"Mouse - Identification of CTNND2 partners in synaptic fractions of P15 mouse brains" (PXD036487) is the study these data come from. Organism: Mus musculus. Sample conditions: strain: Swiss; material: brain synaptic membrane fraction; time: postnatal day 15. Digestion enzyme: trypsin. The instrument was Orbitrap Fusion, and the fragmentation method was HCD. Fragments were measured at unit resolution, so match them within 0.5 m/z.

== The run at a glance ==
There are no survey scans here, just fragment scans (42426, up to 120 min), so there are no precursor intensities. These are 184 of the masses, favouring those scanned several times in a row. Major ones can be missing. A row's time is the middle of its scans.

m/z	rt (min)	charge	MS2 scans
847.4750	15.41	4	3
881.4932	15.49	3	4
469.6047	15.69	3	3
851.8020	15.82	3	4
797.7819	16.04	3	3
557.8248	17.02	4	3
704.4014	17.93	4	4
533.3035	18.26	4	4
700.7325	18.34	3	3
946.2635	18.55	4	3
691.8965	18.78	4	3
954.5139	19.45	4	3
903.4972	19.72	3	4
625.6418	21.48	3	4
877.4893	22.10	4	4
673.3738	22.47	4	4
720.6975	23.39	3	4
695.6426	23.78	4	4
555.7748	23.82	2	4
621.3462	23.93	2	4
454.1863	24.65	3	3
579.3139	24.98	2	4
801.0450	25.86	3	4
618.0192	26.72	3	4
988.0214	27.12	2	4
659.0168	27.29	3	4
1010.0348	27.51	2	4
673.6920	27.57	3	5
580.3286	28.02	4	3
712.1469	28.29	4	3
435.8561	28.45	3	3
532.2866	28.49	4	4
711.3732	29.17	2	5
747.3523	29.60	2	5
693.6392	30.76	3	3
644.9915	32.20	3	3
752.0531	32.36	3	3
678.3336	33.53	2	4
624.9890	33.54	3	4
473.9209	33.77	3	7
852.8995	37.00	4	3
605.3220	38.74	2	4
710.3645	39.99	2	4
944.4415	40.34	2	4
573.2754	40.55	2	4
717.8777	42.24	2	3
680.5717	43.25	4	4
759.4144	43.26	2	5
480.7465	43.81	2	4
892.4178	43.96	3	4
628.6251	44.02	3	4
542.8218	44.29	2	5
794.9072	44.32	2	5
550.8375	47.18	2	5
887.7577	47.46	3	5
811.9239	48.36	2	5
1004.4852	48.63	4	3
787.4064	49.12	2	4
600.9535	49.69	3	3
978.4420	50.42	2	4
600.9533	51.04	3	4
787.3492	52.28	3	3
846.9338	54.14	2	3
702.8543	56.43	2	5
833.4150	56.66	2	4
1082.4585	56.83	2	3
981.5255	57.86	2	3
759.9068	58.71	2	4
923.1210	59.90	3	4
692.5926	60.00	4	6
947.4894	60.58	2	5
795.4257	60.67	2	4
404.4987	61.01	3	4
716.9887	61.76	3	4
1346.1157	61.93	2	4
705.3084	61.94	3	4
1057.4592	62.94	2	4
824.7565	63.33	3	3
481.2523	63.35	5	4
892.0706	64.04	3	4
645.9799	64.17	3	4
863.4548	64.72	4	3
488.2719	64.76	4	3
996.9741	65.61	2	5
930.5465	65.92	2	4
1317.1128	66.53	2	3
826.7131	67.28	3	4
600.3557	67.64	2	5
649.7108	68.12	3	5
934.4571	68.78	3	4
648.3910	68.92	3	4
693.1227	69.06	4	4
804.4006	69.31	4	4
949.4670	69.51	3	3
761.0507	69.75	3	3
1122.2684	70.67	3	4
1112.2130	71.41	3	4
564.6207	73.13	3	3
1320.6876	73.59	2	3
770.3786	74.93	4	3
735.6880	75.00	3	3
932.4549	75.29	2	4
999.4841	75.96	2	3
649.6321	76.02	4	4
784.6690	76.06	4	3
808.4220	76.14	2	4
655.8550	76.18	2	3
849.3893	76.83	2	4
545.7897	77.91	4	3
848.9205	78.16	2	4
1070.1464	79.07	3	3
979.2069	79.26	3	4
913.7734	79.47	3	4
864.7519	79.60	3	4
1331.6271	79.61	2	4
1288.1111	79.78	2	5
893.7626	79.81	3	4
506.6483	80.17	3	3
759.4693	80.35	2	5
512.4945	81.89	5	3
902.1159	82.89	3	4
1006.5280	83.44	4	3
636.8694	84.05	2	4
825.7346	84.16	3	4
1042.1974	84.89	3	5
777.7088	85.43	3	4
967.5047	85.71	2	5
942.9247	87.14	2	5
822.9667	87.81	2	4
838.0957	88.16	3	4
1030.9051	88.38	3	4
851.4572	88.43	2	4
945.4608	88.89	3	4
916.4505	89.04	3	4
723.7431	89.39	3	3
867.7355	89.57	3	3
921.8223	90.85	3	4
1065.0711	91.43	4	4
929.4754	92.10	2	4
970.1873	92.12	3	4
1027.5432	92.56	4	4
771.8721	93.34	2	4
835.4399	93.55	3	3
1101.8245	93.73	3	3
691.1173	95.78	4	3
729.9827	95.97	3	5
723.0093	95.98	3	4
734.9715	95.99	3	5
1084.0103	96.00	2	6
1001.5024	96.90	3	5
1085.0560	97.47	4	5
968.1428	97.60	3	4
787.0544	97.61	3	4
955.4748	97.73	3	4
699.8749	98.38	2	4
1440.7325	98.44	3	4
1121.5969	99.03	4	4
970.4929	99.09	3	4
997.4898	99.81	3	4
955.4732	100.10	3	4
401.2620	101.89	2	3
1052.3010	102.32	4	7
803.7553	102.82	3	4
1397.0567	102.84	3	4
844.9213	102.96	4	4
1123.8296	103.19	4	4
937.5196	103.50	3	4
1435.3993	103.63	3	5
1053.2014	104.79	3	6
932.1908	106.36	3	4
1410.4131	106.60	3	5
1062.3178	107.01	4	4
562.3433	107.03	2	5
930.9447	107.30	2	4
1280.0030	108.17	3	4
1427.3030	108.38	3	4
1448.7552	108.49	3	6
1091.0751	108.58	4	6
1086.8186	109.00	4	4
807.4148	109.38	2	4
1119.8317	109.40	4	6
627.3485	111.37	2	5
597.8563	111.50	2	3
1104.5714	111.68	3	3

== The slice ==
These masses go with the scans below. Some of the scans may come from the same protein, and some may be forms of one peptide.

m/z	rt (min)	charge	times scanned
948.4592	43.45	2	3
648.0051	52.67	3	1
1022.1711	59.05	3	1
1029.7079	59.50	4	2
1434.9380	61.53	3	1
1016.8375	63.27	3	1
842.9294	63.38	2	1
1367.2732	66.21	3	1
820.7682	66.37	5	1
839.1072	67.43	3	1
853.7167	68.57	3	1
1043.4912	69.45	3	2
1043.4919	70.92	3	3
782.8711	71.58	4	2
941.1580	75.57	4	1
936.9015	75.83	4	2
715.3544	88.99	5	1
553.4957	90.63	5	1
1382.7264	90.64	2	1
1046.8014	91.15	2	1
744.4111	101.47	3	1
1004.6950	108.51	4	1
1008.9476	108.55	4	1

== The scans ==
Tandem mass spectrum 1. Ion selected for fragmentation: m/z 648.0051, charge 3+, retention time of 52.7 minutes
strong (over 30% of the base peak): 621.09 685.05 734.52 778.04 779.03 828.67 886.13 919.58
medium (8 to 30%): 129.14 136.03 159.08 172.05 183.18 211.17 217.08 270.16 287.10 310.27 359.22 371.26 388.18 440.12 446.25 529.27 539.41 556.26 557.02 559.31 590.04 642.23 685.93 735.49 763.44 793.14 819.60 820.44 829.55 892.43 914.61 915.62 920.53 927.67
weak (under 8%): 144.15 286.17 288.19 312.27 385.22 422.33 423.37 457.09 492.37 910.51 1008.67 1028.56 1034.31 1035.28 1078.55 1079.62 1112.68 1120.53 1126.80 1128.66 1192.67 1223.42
Likeliest peptide: NGDTSVQEPLLNLERTR
Chance of being right: 0.99
Annotation: 172.05 -> b2; 270.16 -> b3-NH3; 287.10 -> b3; 371.26 -> y9 3+ or b4-NH3; 388.18 -> b4; 556.26 -> b6-H2O or y9 2+; 621.09 -> y10 2+; 642.23 -> p-H2O 3+; 685.05 -> y11 2+; 734.52 -> y12 2+; 778.04 -> y13 2+; 819.60 -> y14-H2O 2+; 828.67 -> y14 2+; 886.13 -> y15 2+; 910.51 -> b9-H2O; 914.61 -> y16 2+

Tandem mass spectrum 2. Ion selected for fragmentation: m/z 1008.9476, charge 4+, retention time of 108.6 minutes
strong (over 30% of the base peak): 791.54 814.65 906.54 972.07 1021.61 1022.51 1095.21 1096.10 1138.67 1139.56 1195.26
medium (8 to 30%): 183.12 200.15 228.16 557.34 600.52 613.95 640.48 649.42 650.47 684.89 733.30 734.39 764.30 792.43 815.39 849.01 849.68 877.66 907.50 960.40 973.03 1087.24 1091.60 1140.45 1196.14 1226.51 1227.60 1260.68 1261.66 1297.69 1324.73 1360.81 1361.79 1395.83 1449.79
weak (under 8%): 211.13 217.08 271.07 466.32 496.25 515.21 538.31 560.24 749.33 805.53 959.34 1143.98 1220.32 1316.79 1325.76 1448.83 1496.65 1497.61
Likeliest peptide: QVSSESDPEGPIAAQM(ox)LSFVMDDPDFESDESDTQRR via the M+1 peak
Chance of being right: 0.85
Annotation: 200.15 -> a2; 211.13 -> b2-NH3; 228.16 -> b2; 557.34 -> b11 2+; 560.24 -> y4; 613.95 -> b12 2+; 649.42 -> b13 2+; 733.30 -> b7; 734.39 -> b7 M+1; 791.54 -> y13 2+; 849.01 -> y14 2+; 906.54 -> y15 2+; 959.34 -> b9; 972.07 -> y16 2+; 1021.61 -> y17 2+; 1095.21 -> y18 2+; 1138.67 -> y19 2+; 1195.26 -> y20 2+; 1226.51 -> b12; 1227.60 -> b12 M+1; 1297.69 -> b13; 1496.65 -> b15

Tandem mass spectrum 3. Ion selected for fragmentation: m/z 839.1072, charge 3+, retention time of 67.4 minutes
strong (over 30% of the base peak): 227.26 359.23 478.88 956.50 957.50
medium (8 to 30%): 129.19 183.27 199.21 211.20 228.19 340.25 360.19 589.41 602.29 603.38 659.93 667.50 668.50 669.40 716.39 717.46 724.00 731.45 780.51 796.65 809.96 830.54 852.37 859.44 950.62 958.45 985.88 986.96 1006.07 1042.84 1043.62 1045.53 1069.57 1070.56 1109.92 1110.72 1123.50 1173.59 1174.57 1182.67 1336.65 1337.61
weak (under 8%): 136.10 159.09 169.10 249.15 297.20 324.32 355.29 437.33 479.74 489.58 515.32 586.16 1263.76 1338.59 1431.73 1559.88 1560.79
Likeliest peptide: GAPAADDDKGPQPLLLPPSTALDGAK
Chance of being right: 0.90
Annotation: 129.19 -> b2 or y1-H2O; 297.20 -> b4; 340.25 -> a5; 478.88 -> y10 2+; 667.50 -> b14 2+; 724.00 -> b15 2+; 780.51 -> b16 2+; 796.65 -> y24 3+; 809.96 -> y16 2+; 859.44 -> y9; 950.62 -> y19-H2O 2+; 956.50 -> y10; 957.50 -> y10 M+1; 1069.57 -> y11; 1070.56 -> y11 M+1; 1109.92 -> y22 2+; 1123.50 -> b12; 1182.67 -> y12; 1559.88 -> b16; 1560.79 -> b16 M+1

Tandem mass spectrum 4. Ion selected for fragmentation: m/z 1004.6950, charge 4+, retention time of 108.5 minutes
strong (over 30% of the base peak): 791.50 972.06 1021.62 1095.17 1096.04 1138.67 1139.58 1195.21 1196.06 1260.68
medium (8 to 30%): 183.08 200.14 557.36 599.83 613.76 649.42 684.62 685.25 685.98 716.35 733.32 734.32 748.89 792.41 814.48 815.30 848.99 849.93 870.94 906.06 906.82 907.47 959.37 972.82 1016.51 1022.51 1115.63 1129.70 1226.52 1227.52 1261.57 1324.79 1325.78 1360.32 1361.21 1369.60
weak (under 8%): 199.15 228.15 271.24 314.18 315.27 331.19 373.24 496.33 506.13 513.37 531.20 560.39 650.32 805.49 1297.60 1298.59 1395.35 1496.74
Likeliest peptide: QVSSESDPEGPIAAQMLSFVMDDPDFESDESDTQRR
Chance of being right: 0.99
Annotation: 200.14 -> a2; 228.15 -> b2; 314.18 -> y2-NH3; 331.19 -> y2; 513.37 -> b5-H2O; 531.20 -> b5; 557.36 -> b11 2+; 560.39 -> y4; 613.76 -> b12 2+; 649.42 -> b13 2+; 685.25 -> y11 2+ or b14 2+; 716.35 -> b7-NH3; 733.32 -> b7; 734.32 -> b7 M+1; 748.89 -> b15 2+; 791.50 -> y13 2+; 814.48 -> b16 2+; 848.99 -> y14 2+; 870.94 -> b17 2+; 959.37 -> b9; 972.06 -> y16 2+; 1016.51 -> b10; 1021.62 -> y17 2+; 1095.17 -> y18 2+; 1129.70 -> y19-H2O 2+; 1138.67 -> y19 2+; 1195.21 -> y20 2+; 1226.52 -> b12; 1227.52 -> b12 M+1; 1260.68 -> y21 2+; 1297.60 -> b13; 1298.59 -> b13 M+1; 1324.79 -> y22 2+; 1360.32 -> y23 2+; 1369.60 -> y11; 1496.74 -> b15

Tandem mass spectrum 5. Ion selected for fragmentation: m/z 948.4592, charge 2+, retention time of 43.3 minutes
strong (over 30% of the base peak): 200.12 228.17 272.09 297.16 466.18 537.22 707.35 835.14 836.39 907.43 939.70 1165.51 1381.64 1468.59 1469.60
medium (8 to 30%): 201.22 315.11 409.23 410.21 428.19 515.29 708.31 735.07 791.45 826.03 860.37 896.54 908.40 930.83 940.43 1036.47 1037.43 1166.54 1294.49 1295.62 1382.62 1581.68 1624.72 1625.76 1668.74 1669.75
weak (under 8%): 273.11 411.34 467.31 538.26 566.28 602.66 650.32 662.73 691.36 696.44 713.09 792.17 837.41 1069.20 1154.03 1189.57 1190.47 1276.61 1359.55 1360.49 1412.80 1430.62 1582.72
Likeliest peptide: NISLSSEEEAEGLAGHPR
Chance of being right: 0.99
Annotation: 200.12 -> a2; 228.17 -> b2; 272.09 -> y2; 297.16 -> b3-H2O; 315.11 -> b3; 409.23 -> y3; 410.21 -> b4-H2O; 411.34 -> b4-H2O M+1; 428.19 -> b4; 466.18 -> y4; 467.31 -> y4 M+1; 515.29 -> b5; 537.22 -> y5; 538.26 -> y5 M+1; 650.32 -> y6; 691.36 -> y13 2+; 707.35 -> y7; 708.31 -> y7 M+1; 735.07 -> y14 2+; 791.45 -> y15 2+; 826.03 -> y16-H2O 2+; 835.14 -> y16 2+; 836.39 -> y8; 837.41 -> y8 M+1; 860.37 -> b8; 907.43 -> y9; 908.40 -> y9 M+1; 939.70 -> p-H2O 2+; 940.43 -> p-NH3 2+; 1036.47 -> y10; 1037.43 -> y10 M+1; 1165.51 -> y11; 1166.54 -> y11 M+1; 1189.57 -> b11; 1190.47 -> b11 M+1; 1276.61 -> y12-H2O; 1294.49 -> y12; 1295.62 -> y12 M+1; 1359.55 -> b13; 1360.49 -> b13 M+1; 1381.64 -> y13; 1382.62 -> y13 M+1; 1430.62 -> b14; 1468.59 -> y14; 1469.60 -> y14 M+1; 1581.68 -> y15; 1582.72 -> y15 M+1; 1624.72 -> b16; 1625.76 -> b16 M+1; 1668.74 -> y16; 1669.75 -> y16 M+1

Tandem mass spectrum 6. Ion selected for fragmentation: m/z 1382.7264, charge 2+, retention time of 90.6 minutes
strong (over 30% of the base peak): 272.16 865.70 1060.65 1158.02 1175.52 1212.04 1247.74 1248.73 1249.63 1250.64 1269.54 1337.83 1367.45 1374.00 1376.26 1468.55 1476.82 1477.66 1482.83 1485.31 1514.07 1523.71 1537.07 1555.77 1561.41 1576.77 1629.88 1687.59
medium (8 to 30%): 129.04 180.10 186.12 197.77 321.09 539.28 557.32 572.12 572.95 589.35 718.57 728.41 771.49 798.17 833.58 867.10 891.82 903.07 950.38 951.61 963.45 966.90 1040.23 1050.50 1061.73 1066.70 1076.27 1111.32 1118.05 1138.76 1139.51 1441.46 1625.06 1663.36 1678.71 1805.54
Likeliest peptide: LLDFGSLSNLQVTQPTVGMN(deam)FKTPR
Chance of being right: 0.65
Other contenders: LLDFGSLSNLQVTQ(deam)PTVGMNFKTPR - 0.15
Annotation for the first candidate: 272.16 -> y2; 718.57 -> a7; 728.41 -> b7-H2O; 833.58 -> b8; 951.61 -> y8; 966.90 -> y17 2+; 1050.50 -> y9; 1060.65 -> b10; 1061.73 -> b10 M+1; 1066.70 -> y19 2+; 1138.76 -> y21 2+; 1212.04 -> y22 2+; 1248.73 -> y11; 1249.63 -> y11 M+1; 1269.54 -> y23 2+ or b12-H2O; 1374.00 -> p-H2O 2+; 1477.66 -> y13; 1576.77 -> y14

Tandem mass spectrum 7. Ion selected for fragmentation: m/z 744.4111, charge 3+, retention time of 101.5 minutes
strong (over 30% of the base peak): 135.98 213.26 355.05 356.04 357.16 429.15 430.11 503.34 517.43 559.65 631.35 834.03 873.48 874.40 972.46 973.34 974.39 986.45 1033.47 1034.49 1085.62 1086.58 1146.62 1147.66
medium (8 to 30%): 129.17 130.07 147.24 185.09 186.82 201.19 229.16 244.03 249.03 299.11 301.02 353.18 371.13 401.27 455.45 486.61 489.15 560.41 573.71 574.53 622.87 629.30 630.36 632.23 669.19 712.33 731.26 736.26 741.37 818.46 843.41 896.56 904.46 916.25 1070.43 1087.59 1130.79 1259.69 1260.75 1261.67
Likeliest peptide: LEKEQLEYIIVELQDQLK
Chance of being right: 0.99
Annotation: 129.17 -> y1-H2O; 135.98 -> imm. Y; 147.24 -> y1; 353.18 -> b3-H2O; 371.13 -> b6 2+ or b3; 503.34 -> y4; 517.43 -> b8 2+; 573.71 -> b9 2+; 630.36 -> b10 2+; 631.35 -> y5; 632.23 -> y5 M+1; 741.37 -> b6; 873.48 -> y7; 874.40 -> y7 M+1; 972.46 -> y8; 973.34 -> y8 M+1; 986.45 -> b16 2+; 1033.47 -> b8; 1085.62 -> y9; 1146.62 -> b9; 1259.69 -> b10

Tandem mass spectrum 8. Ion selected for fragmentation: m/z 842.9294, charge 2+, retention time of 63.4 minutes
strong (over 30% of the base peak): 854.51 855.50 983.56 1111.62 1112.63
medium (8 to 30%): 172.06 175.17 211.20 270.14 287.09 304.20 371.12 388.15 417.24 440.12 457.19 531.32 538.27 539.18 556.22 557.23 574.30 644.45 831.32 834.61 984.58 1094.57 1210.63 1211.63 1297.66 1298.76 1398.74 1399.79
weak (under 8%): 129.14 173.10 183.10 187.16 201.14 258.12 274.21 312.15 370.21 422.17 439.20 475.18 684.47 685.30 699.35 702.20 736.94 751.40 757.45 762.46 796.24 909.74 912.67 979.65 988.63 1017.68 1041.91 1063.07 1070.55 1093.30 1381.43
Relative to scan 1, this peptide measures about 257.15 Da lighter. Shared peaks include scan 1's b2, b3 and b4.
Likeliest peptide: NGDTSVQEPLLNLER
Chance of being right: 0.99
Annotation: 172.06 -> b2; 175.17 -> y1; 270.14 -> b3-NH3; 287.09 -> b3; 304.20 -> y2; 370.21 -> b4-H2O; 371.12 -> b4-NH3; 388.15 -> b4; 417.24 -> y3; 457.19 -> b5-H2O; 475.18 -> b5; 531.32 -> y4; 556.22 -> b6-H2O; 574.30 -> b6; 644.45 -> y5; 685.30 -> b7-NH3; 702.20 -> b7; 757.45 -> y6; 831.32 -> b8; 854.51 -> y7; 855.50 -> y7 M+1; 983.56 -> y8; 984.58 -> y8 M+1; 1094.57 -> y9-NH3; 1111.62 -> y9; 1112.63 -> y9 M+1; 1210.63 -> y10; 1211.63 -> y10 M+1; 1297.66 -> y11; 1298.76 -> y11 M+1; 1398.74 -> y12; 1399.79 -> y12 M+1

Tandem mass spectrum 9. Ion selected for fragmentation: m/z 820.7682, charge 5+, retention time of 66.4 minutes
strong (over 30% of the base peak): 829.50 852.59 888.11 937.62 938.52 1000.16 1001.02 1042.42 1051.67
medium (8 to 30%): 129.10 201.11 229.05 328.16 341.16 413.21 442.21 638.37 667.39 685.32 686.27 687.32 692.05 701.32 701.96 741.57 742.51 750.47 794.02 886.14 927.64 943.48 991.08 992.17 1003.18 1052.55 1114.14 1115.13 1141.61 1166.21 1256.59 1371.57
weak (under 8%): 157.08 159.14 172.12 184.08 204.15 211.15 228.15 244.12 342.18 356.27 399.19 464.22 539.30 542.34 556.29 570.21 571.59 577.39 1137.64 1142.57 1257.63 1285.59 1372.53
Likeliest peptide: VGAKGPQQDSDSDDGEALGGNPMVAGFQDDVDIEDQTHGK
Chance of being right: 0.99
Annotation: 129.10 -> a2 or y1-H2O; 157.08 -> b2; 204.15 -> y2; 228.15 -> b3; 328.16 -> a4; 341.16 -> y3; 356.27 -> b4; 413.21 -> b5; 442.21 -> y4; 464.22 -> y8 2+; 542.34 -> b11 2+; 570.21 -> y5; 571.59 -> y10 2+; 638.37 -> b7; 667.39 -> y6-H2O; 685.32 -> y6; 750.47 -> y13 2+; 794.02 -> b16 2+; 829.50 -> b17 2+; 852.59 -> y15 2+; 886.14 -> b18 2+; 888.11 -> y16 2+; 927.64 -> y8; 937.62 -> y17 2+; 991.08 -> b21-H2O 2+; 1000.16 -> b21 2+; 1003.18 -> y18 2+; 1042.42 -> y9; 1051.67 -> y19 2+; 1114.14 -> b23 2+; 1141.61 -> y10; 1256.59 -> y11; 1285.59 -> b13; 1371.57 -> y12; 1372.53 -> y12 M+1

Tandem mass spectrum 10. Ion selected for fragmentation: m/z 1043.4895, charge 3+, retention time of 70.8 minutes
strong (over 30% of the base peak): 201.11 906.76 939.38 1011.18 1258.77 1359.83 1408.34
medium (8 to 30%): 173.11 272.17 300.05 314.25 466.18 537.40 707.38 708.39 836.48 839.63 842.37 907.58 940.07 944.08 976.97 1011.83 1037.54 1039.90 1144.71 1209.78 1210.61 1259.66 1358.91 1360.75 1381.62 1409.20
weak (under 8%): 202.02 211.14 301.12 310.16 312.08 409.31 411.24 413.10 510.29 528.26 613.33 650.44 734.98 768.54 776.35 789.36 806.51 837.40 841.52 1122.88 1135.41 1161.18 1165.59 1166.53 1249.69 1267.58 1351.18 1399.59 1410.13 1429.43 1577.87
Relative to scan 5, the neutral mass is about 1232.54 Da heavier. The peaks in common include that scan's y4, y5, y6, y7, y8, y11, y13 and y14 2+.
Likeliest peptide: SLLPSDPMPSKNIS(ph)LSSEEEAEGLAGHPR
Chance of being right: 0.65
Other contenders: SLLPSDPMPSKNISLS(ph)SEEEAEGLAGHPR - 0.20; SLLPSDPMPS(ph)KNISLSSEEEAEGLAGHPR - 0.05
Annotation for the first candidate: 173.11 -> a2; 201.11 -> b2; 272.17 -> y2; 314.25 -> b3; 409.31 -> y3; 411.24 -> b4; 466.18 -> y4; 528.26 -> y15 3+; 537.40 -> y5; 613.33 -> b6; 650.44 -> y6; 707.38 -> y7; 708.39 -> y7 M+1; 734.98 -> y14 2+; 836.48 -> y8; 837.40 -> y8 M+1; 839.63 -> y23 3+; 841.52 -> b8; 906.76 -> y25 3+ or y26-H3PO4 3+; 939.38 -> y26 3+ or y18-H3PO4 2+; 976.97 -> y27 3+; 1011.18 -> p-H3PO4 3+; 1037.54 -> p-H2O 3+; 1144.71 -> y21 2+; 1161.18 -> y22-H3PO4 2+; 1165.59 -> y11; 1166.53 -> y11 M+1; 1209.78 -> y23-H3PO4 2+; 1258.77 -> y23 2+; 1359.83 -> y25 2+; 1381.62 -> y13; 1408.34 -> y26 2+

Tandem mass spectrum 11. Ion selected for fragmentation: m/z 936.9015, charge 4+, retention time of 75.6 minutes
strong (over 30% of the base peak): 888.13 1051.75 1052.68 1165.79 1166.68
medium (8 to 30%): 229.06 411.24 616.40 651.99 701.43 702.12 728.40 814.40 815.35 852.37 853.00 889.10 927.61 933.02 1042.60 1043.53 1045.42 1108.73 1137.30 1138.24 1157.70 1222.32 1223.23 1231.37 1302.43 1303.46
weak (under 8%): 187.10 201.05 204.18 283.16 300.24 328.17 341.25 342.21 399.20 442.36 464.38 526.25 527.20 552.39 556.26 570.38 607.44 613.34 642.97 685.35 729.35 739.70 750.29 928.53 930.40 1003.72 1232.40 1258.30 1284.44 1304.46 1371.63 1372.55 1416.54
Relative to scan 9, the neutral mass is about 355.23 Da lighter. Shared peaks include scan 9's y6, y8 2+, y9, y12, y13 2+, y15 2+, y16 2+ and y19 2+. Shifted by that mass, divided by the ion's charge: that scan's b7 to 283.16 (b3 here), b13 to 930.40 (b9 here), b16 2+ to 616.40 (b12 2+ here), b17 2+ to 651.99 (b13 2+ here).
Likeliest peptide: GPQQDSDSDDGEALGGNPMVAGFQDDVDIEDQTHGK
Chance of being right: 0.99
Annotation: 187.10 -> y2-NH3; 204.18 -> y2; 283.16 -> b3; 341.25 -> y3; 411.24 -> b4; 442.36 -> y4; 464.38 -> y8 2+; 526.25 -> b5; 527.20 -> b5 M+1; 552.39 -> y5-H2O; 570.38 -> y5; 613.34 -> b6; 616.40 -> b12 2+; 651.99 -> b13 2+; 685.35 -> y6; 701.43 -> y19 3+; 728.40 -> b7; 729.35 -> b7 M+1; 750.29 -> y13 2+; 814.40 -> y7; 852.37 -> y15 2+; 888.13 -> y16 2+; 927.61 -> y8 or b19-H2O 2+; 930.40 -> b9; 1042.60 -> y9; 1043.53 -> y9 M+1; 1045.42 -> b10; 1051.75 -> y19 2+; 1108.73 -> y20 2+; 1137.30 -> y21 2+; 1165.79 -> y22 2+; 1222.32 -> y23 2+; 1231.37 -> b12; 1232.40 -> b12 M+1; 1284.44 -> b13-H2O; 1302.43 -> b13; 1303.46 -> b13 M+1; 1371.63 -> y12; 1372.55 -> y12 M+1

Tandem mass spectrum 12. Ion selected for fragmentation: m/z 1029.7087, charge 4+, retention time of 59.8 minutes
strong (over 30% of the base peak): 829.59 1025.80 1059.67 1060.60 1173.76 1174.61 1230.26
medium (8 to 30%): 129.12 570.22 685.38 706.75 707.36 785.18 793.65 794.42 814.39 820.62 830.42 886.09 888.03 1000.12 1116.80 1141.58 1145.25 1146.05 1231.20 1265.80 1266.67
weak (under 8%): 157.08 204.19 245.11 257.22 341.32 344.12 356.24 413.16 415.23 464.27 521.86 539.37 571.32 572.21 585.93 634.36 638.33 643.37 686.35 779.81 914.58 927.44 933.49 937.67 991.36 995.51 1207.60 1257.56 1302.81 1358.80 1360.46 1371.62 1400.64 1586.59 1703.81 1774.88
Against scan 9, the neutral mass is about 16.00 Da heavier. Recurring here: scan 9's y5, y6, y8, y8 2+, y10, y12, y16 2+ and y17 2+. Moved by the same mass, divided by the ion's charge: that scan's y19 2+ to 1059.67.
Likeliest peptide: VGAKGPQQDSDSDDGEALGGNPM(ox)VAGFQDDVDIEDQTHGK
Chance of being right: 0.99
Annotation: 129.12 -> a2 or y1-H2O; 157.08 -> b2; 204.19 -> y2; 341.32 -> y3; 356.24 -> b4; 413.16 -> b5; 464.27 -> y8 2+; 521.86 -> y9 2+; 570.22 -> y5; 585.93 -> b12 2+; 638.33 -> b7; 643.37 -> b13 2+; 685.38 -> y6; 793.65 -> b16 2+; 814.39 -> y7; 820.62 -> y23 3+ or b17-H2O 2+; 829.59 -> b17 2+; 886.09 -> b18 2+; 888.03 -> y16 2+; 914.58 -> b19 2+; 927.44 -> y8; 937.67 -> y17 2+; 1000.12 -> b21 2+; 1059.67 -> y19 2+; 1116.80 -> y20 2+; 1141.58 -> y10; 1145.25 -> y21 2+; 1173.76 -> y22 2+; 1230.26 -> y23 2+; 1265.80 -> y24 2+; 1358.80 -> y26 2+; 1371.62 -> y12; 1400.64 -> b14; 1586.59 -> b16; 1703.81 -> y15; 1774.88 -> y16

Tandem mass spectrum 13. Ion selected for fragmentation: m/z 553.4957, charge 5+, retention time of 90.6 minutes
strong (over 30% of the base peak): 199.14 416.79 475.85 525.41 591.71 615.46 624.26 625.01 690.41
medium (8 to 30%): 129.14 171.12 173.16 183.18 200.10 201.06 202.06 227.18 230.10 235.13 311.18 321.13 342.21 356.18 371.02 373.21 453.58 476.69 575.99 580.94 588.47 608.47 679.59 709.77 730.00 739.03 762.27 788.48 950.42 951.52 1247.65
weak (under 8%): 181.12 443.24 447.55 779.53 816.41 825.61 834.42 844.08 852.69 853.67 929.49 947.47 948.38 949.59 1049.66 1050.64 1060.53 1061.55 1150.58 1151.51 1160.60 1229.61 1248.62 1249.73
Likeliest peptide: LLDFGSLSNLQVTQPTVGMNFKTPR
Chance of being right: 0.99
Annotation: 199.14 -> a2; 227.18 -> b2; 342.21 -> b3; 356.18 -> y3-NH3; 373.21 -> y3; 447.55 -> y7 2+; 475.85 -> y8 2+; 525.41 -> y9 2+; 575.99 -> y10 2+; 624.26 -> y11 2+; 730.00 -> y13-H2O 2+; 739.03 -> y13 2+; 762.27 -> y6; 779.53 -> y14-H2O 2+; 788.48 -> y14 2+; 852.69 -> y15 2+; 929.49 -> b9-H2O; 947.47 -> b9; 948.38 -> b9 M+1; 950.42 -> y8; 951.52 -> y8 M+1; 1060.53 -> b10; 1061.55 -> b10 M+1; 1150.58 -> y10; 1160.60 -> a11; 1229.61 -> y11-H2O; 1247.65 -> y11; 1248.62 -> y11 M+1

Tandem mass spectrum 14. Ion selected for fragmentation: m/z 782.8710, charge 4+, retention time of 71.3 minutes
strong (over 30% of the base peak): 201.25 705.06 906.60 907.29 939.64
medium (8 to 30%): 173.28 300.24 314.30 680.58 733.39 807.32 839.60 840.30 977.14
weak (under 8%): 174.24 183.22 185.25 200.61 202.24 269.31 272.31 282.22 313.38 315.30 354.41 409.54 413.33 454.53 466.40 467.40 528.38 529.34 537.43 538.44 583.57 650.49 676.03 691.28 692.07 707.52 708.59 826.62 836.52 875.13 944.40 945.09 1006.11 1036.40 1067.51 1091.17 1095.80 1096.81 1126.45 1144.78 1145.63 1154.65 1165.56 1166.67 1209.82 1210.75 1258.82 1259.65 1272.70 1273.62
Likeliest peptide: SLLPSDPMPSKNIS(ph)LSSEEEAEGLAGHPR
Chance of being right: 0.40
Other contenders: SLLPSDPMPSKNISLS(ph)SEEEAEGLAGHPR - 0.35; SLLPSDPMPSKNISLSS(ph)EEEAEGLAGHPR - 0.05; SLLPSDPMPS(ph)KNISLSSEEEAEGLAGHPR - 0.05
Annotation for the first candidate: 173.28 -> a2; 201.25 -> b2; 269.31 -> y5 2+; 272.31 -> y2; 314.30 -> b3; 354.41 -> y7 2+; 466.40 -> y4; 467.40 -> y4 M+1; 537.43 -> y5; 538.44 -> y5 M+1; 650.49 -> y6; 707.52 -> y7; 807.32 -> y22 3+; 836.52 -> y8; 839.60 -> y23 3+; 906.60 -> y26-H3PO4 3+ or y25 3+; 977.14 -> y27 3+; 1095.80 -> y21-H3PO4 2+; 1144.78 -> y21 2+; 1209.82 -> y23-H3PO4 2+; 1258.82 -> y23 2+

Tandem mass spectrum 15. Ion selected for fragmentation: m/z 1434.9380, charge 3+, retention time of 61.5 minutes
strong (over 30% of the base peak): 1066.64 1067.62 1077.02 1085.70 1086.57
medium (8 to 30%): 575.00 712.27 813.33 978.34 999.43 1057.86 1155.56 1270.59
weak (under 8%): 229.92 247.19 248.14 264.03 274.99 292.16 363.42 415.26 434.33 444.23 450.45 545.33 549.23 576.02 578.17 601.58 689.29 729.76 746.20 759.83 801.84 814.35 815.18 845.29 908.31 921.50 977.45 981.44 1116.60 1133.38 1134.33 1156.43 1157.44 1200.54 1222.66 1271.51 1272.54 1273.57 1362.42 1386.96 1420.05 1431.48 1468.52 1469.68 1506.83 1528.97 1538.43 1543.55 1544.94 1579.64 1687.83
Likeliest peptide: not identified

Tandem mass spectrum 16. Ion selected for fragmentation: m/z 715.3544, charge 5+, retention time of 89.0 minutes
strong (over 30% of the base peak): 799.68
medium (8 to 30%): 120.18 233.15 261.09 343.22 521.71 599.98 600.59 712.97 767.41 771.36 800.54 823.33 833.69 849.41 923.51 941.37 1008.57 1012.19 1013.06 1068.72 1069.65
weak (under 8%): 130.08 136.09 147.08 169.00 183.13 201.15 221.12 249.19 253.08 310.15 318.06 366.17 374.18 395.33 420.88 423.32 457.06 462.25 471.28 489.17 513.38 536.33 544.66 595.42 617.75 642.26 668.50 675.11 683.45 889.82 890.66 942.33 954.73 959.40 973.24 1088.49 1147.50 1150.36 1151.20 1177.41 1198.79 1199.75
Likeliest peptide: DHLFEESTFAPYIDELSDEQHRVSLVTAPVK
Chance of being right: 0.99
Annotation: 120.18 -> imm. F; 130.08 -> y1-NH3; 136.09 -> imm. Y; 147.08 -> y1; 253.08 -> b2; 343.22 -> y3; 366.17 -> b3; 513.38 -> b4; 642.26 -> b5; 712.97 -> y19 3+; 767.41 -> y20 3+; 771.36 -> b6; 799.68 -> y21 3+; 823.33 -> y22 3+; 833.69 -> y15 2+ or b14 2+; 941.37 -> b8-H2O; 942.33 -> b8-H2O M+1; 959.40 -> b8; 1012.19 -> y18 2+; 1068.72 -> y19 2+; 1088.49 -> b9-H2O; 1150.36 -> y20 2+; 1177.41 -> b10; 1198.79 -> y21 2+

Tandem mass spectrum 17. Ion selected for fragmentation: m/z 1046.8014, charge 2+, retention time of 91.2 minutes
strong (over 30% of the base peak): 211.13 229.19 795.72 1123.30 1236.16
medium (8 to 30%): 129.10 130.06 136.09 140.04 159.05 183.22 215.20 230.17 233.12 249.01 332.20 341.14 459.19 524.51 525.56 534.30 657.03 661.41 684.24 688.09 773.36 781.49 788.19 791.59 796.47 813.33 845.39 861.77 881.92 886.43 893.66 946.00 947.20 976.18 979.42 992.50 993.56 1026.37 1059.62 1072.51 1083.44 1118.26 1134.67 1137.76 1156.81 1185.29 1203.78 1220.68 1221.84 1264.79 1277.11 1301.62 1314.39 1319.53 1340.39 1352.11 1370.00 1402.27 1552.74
Likeliest peptide: no reliable match

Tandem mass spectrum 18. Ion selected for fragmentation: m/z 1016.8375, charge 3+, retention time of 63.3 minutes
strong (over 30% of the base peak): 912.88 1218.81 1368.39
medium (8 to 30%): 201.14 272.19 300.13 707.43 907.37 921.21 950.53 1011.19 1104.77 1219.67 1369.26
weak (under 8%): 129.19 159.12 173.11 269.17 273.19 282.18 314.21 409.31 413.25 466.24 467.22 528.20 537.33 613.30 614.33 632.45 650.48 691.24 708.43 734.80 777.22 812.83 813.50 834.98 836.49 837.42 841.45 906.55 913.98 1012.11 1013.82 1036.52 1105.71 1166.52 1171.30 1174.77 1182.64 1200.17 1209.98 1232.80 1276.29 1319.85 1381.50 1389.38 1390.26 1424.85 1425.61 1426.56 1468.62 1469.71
Relative to scan 5, this peptide measures about 1152.59 Da heavier. The peaks in common include that scan's y4, y5, y6, y7, y8, y9, y10 and y14.
Likeliest peptide: SLLPSDPMPSKNISLSSEEEAEGLAGHPR
Chance of being right: 0.99
Annotation: 173.11 -> a2; 201.14 -> b2; 269.17 -> y5 2+; 272.19 -> y2; 314.21 -> b3; 409.31 -> y3; 466.24 -> y4; 467.22 -> y4 M+1; 537.33 -> y5; 613.30 -> b6; 632.45 -> y6-H2O; 650.48 -> y6; 707.43 -> y7; 708.43 -> y7 M+1; 836.49 -> y8; 837.42 -> y8 M+1; 841.45 -> b8; 907.37 -> y9; 912.88 -> y26 3+; 950.53 -> y27 3+; 1011.19 -> p-H2O 3+; 1036.52 -> y10; 1104.77 -> y21 2+; 1200.17 -> b23 2+; 1218.81 -> y23 2+; 1276.29 -> y24 2+; 1319.85 -> y25 2+; 1368.39 -> y26 2+; 1389.38 -> b27 2+; 1424.85 -> y27 2+; 1468.62 -> y14; 1469.71 -> y14 M+1

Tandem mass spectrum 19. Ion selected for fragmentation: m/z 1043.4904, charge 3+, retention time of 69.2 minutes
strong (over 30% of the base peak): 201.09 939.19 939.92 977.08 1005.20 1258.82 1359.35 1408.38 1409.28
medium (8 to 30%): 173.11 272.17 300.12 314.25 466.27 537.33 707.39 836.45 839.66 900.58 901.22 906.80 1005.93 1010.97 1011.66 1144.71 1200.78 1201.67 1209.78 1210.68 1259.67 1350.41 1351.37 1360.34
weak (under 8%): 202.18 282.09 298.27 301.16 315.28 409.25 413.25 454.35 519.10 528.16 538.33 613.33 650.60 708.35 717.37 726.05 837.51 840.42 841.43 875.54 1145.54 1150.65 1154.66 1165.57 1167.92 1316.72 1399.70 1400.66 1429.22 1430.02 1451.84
Likeliest peptide: SLLPSDPMPSKNISLSS(ph)EEEAEGLAGHPR
Chance of being right: 0.40
Other contenders: SLLPSDPMPSKNISLS(ph)SEEEAEGLAGHPR - 0.35; SLLPSDPMPSKNIS(ph)LSSEEEAEGLAGHPR - 0.15
Annotation for the first candidate: 173.11 -> a2; 201.09 -> b2; 272.17 -> y2; 314.25 -> b3; 409.25 -> y3; 454.35 -> y9 2+; 466.27 -> y4; 537.33 -> y5; 538.33 -> y5 M+1; 613.33 -> b6; 707.39 -> y7; 708.35 -> y7 M+1; 836.45 -> y8; 837.51 -> y8 M+1; 839.66 -> y23 3+; 841.43 -> b8; 906.80 -> y25 3+ or y26-H3PO4 3+; 939.19 -> y26 3+; 939.92 -> y18-H3PO4 2+; 977.08 -> y27 3+; 1010.97 -> p-H3PO4 3+; 1144.71 -> y21 2+; 1165.57 -> y11; 1209.78 -> y23-H3PO4 2+; 1258.82 -> y23 2+; 1359.35 -> y26-H3PO4 2+ or y25 2+; 1408.38 -> y26 2+

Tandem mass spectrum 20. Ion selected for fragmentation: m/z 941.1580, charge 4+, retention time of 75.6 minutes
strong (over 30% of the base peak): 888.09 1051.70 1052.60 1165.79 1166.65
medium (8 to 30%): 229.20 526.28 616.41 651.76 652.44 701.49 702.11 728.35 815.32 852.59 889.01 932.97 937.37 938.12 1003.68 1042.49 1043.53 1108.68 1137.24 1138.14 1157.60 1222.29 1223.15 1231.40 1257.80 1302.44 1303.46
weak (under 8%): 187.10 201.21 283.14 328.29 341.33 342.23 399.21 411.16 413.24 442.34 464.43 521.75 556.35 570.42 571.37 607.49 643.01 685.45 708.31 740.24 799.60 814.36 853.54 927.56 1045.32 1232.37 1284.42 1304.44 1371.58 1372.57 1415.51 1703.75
Likeliest peptide: GPQQDSDSDDGEALGGNPM(ox)VAGFQDDVDIEDQTHGK via the M+1 peak
Chance of being right: 0.85
Annotation: 187.10 -> y2-NH3; 283.14 -> b3; 341.33 -> y3; 411.16 -> b4; 442.34 -> y4; 464.43 -> y8 2+; 521.75 -> y9 2+; 526.28 -> b5; 570.42 -> y5; 616.41 -> b12 2+; 651.76 -> b13 2+; 685.45 -> y6; 708.31 -> b14 2+; 728.35 -> b7; 814.36 -> y7; 815.32 -> b8; 852.59 -> y15 2+; 888.09 -> y16 2+; 927.56 -> y8; 937.37 -> y17 2+; 1042.49 -> y9; 1043.53 -> y9 M+1; 1045.32 -> b10; 1231.40 -> b12; 1232.37 -> b12 M+1; 1284.42 -> b13-H2O; 1302.44 -> b13; 1303.46 -> b13 M+1; 1371.58 -> y12; 1372.57 -> y12 M+1; 1415.51 -> b14; 1703.75 -> y15

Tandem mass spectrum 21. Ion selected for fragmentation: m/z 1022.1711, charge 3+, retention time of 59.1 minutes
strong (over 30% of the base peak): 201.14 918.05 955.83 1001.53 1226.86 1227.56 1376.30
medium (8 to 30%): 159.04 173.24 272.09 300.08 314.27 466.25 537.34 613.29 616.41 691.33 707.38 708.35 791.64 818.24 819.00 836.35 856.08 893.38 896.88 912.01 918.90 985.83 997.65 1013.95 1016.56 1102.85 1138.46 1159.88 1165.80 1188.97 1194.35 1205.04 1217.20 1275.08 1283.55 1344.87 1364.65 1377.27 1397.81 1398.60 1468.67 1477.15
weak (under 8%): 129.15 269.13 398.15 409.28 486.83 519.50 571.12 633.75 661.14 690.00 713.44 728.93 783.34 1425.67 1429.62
Against scan 18, this peptide measures about 16.00 Da heavier. The peaks in common include that scan's y2, y3, y4, y5, y5 2+, y7, y8 and y14. Moved by the same mass, divided by the ion's charge: that scan's y23 2+ to 1226.86, y26 2+ to 1376.30, y26 3+ to 918.05, y27 3+ to 955.83.
Likeliest peptide: SLLPSDPM(ox)PSKNISLSSEEEAEGLAGHPR
Chance of being right: 0.99
Annotation: 201.14 -> b2; 269.13 -> y5 2+; 272.09 -> y2; 314.27 -> b3; 409.28 -> y3; 466.25 -> y4; 537.34 -> y5; 613.29 -> b6; 691.33 -> y13 2+; 707.38 -> y7; 791.64 -> y15 2+; 818.24 -> y23 3+ or y8-H2O; 836.35 -> y8; 918.05 -> y26 3+; 955.83 -> y27 3+; 1226.86 -> y23 2+; 1275.08 -> y24-H2O 2+; 1283.55 -> b12; 1364.65 -> y13-NH3; 1376.30 -> y26 2+; 1468.67 -> y14

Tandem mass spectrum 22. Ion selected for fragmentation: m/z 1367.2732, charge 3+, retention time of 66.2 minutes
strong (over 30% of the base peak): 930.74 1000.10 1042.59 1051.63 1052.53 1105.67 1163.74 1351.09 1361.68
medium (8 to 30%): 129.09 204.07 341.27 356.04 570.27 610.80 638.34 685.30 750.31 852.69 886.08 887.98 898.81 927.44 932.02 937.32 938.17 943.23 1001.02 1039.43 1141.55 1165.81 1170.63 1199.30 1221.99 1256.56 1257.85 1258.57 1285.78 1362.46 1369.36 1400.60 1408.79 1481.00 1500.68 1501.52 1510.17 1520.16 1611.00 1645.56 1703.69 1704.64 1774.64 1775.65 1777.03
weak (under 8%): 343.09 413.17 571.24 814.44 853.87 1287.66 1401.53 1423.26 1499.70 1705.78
The same neutral mass as scan 9, in a different charge state and at about the same time. Recurring here: that scan's y6, y8, y9, y10, y11, y13 2+, y16 2+ and y19 2+.
Likeliest peptide: VGAKGPQQDSDSDDGEALGGNPMVAGFQDDVDIEDQTHGK
Chance of being right: 0.99
Annotation: 129.09 -> a2 or y1-H2O; 204.07 -> y2; 341.27 -> y3; 343.09 -> y6 2+; 413.17 -> b5; 570.27 -> y5; 638.34 -> b7; 685.30 -> y6; 750.31 -> y13 2+; 814.44 -> y7; 886.08 -> b18 2+; 887.98 -> y16 2+; 927.44 -> y8; 943.23 -> b20 2+; 1000.10 -> b21 2+; 1042.59 -> y9; 1051.63 -> y19 2+; 1141.55 -> y10; 1163.74 -> b24 2+; 1165.81 -> y22 2+; 1170.63 -> b12; 1199.30 -> b25 2+; 1221.99 -> y23 2+; 1256.56 -> y11; 1257.85 -> y24 2+; 1351.09 -> y26 2+; 1361.68 -> p-H2O 3+; 1400.60 -> b14; 1401.53 -> b14 M+1; 1499.70 -> y13; 1703.69 -> y15; 1704.64 -> y15 M+1; 1774.64 -> y16; 1775.65 -> y16 M+1

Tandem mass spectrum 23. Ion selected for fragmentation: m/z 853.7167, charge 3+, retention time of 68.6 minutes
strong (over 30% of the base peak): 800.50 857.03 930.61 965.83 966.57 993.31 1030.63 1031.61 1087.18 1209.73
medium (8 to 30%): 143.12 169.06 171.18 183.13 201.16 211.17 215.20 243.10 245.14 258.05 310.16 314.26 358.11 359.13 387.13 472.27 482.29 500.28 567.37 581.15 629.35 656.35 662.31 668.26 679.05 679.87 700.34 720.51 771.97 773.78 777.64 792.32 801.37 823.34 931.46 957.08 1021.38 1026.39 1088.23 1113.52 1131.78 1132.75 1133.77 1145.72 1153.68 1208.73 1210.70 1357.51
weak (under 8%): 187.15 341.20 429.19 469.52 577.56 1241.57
Likeliest peptide: AADELEAFLGGGAPGSRHPGGGDYEE
Chance of being right: 0.90
Annotation: 143.12 -> b2; 258.05 -> b3; 387.13 -> b4; 472.27 -> a5; 482.29 -> b5-H2O; 500.28 -> b5; 629.35 -> b6; 679.05 -> b15 2+; 700.34 -> b7; 771.97 -> y16 2+; 800.50 -> y17 2+ or b17 2+; 823.34 -> y8; 857.03 -> y18 2+; 930.61 -> y19 2+; 957.08 -> y20-H2O 2+; 965.83 -> y20 2+; 1030.63 -> y21 2+; 1087.18 -> y22 2+; 1113.52 -> b12-H2O; 1357.51 -> y13

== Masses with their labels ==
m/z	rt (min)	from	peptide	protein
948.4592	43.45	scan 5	NISLSSEEEAEGLAGHPR	Rabl6
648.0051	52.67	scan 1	NGDTSVQEPLLNLERTR	Mrps34
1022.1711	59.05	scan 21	SLLPSDPM(ox)PSKNISLSSEEEAEGLAGHPR	Rabl6
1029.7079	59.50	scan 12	VGAKGPQQDSDSDDGEALGGNPM(ox)VAGFQDDVDIEDQTHGK	Rabl6
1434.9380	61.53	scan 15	unassigned	-
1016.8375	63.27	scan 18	SLLPSDPMPSKNISLSSEEEAEGLAGHPR	Rabl6
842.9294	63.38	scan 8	NGDTSVQEPLLNLER	Mrps34
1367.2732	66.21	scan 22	VGAKGPQQDSDSDDGEALGGNPMVAGFQDDVDIEDQTHGK	Rabl6
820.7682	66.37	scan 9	VGAKGPQQDSDSDDGEALGGNPMVAGFQDDVDIEDQTHGK	Rabl6
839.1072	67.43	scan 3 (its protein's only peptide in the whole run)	GAPAADDDKGPQPLLLPPSTALDGAK	Foxg1 (rests on one peptide)
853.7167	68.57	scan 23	AADELEAFLGGGAPGSRHPGGGDYEE	Rabl6
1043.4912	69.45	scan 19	SLLPSDPMPSKNISLSS(ph)EEEAEGLAGHPR (site uncertain)	Rabl6
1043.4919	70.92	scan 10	SLLPSDPMPSKNIS(ph)LSSEEEAEGLAGHPR (site uncertain)	Rabl6
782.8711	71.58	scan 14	SLLPSDPMPSKNIS(ph)LSSEEEAEGLAGHPR (site uncertain)	Rabl6
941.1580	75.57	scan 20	GPQQDSDSDDGEALGGNPM(ox)VAGFQDDVDIEDQTHGK via the M+1 peak	Rabl6
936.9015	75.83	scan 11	GPQQDSDSDDGEALGGNPMVAGFQDDVDIEDQTHGK	Rabl6
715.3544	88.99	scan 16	DHLFEESTFAPYIDELSDEQHRVSLVTAPVK	Rtn1
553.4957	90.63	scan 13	LLDFGSLSNLQVTQPTVGMNFKTPR	Rps17
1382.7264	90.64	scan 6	LLDFGSLSNLQVTQPTVGMN(deam)FKTPR (uncertain)	Rps17, if the peptide is right
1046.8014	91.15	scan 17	unassigned	-
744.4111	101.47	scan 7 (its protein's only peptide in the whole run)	LEKEQLEYIIVELQDQLK	Rundc3b (rests on one peptide)
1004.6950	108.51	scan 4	QVSSESDPEGPIAAQMLSFVMDDPDFESDESDTQRR	Rabl6
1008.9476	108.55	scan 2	QVSSESDPEGPIAAQM(ox)LSFVMDDPDFESDESDTQRR via the M+1 peak	Rabl6

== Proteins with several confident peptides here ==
- Scans 1 and 8: 2 peptides of Small ribosomal subunit protein mS34 (Mrps34, Q9JIK9). These scans cover residues 181-197 of its 218 residues.
- Scans 2, 4, 5, 9, 10, 11, 12, 14, 18, 19, 20, 21, 22 and 23: 6 peptides of Rab-like protein 6 (Rabl6, Q5U3K5). These scans cover residues 427-495, 548-583 and 699-724 of its 725 residues.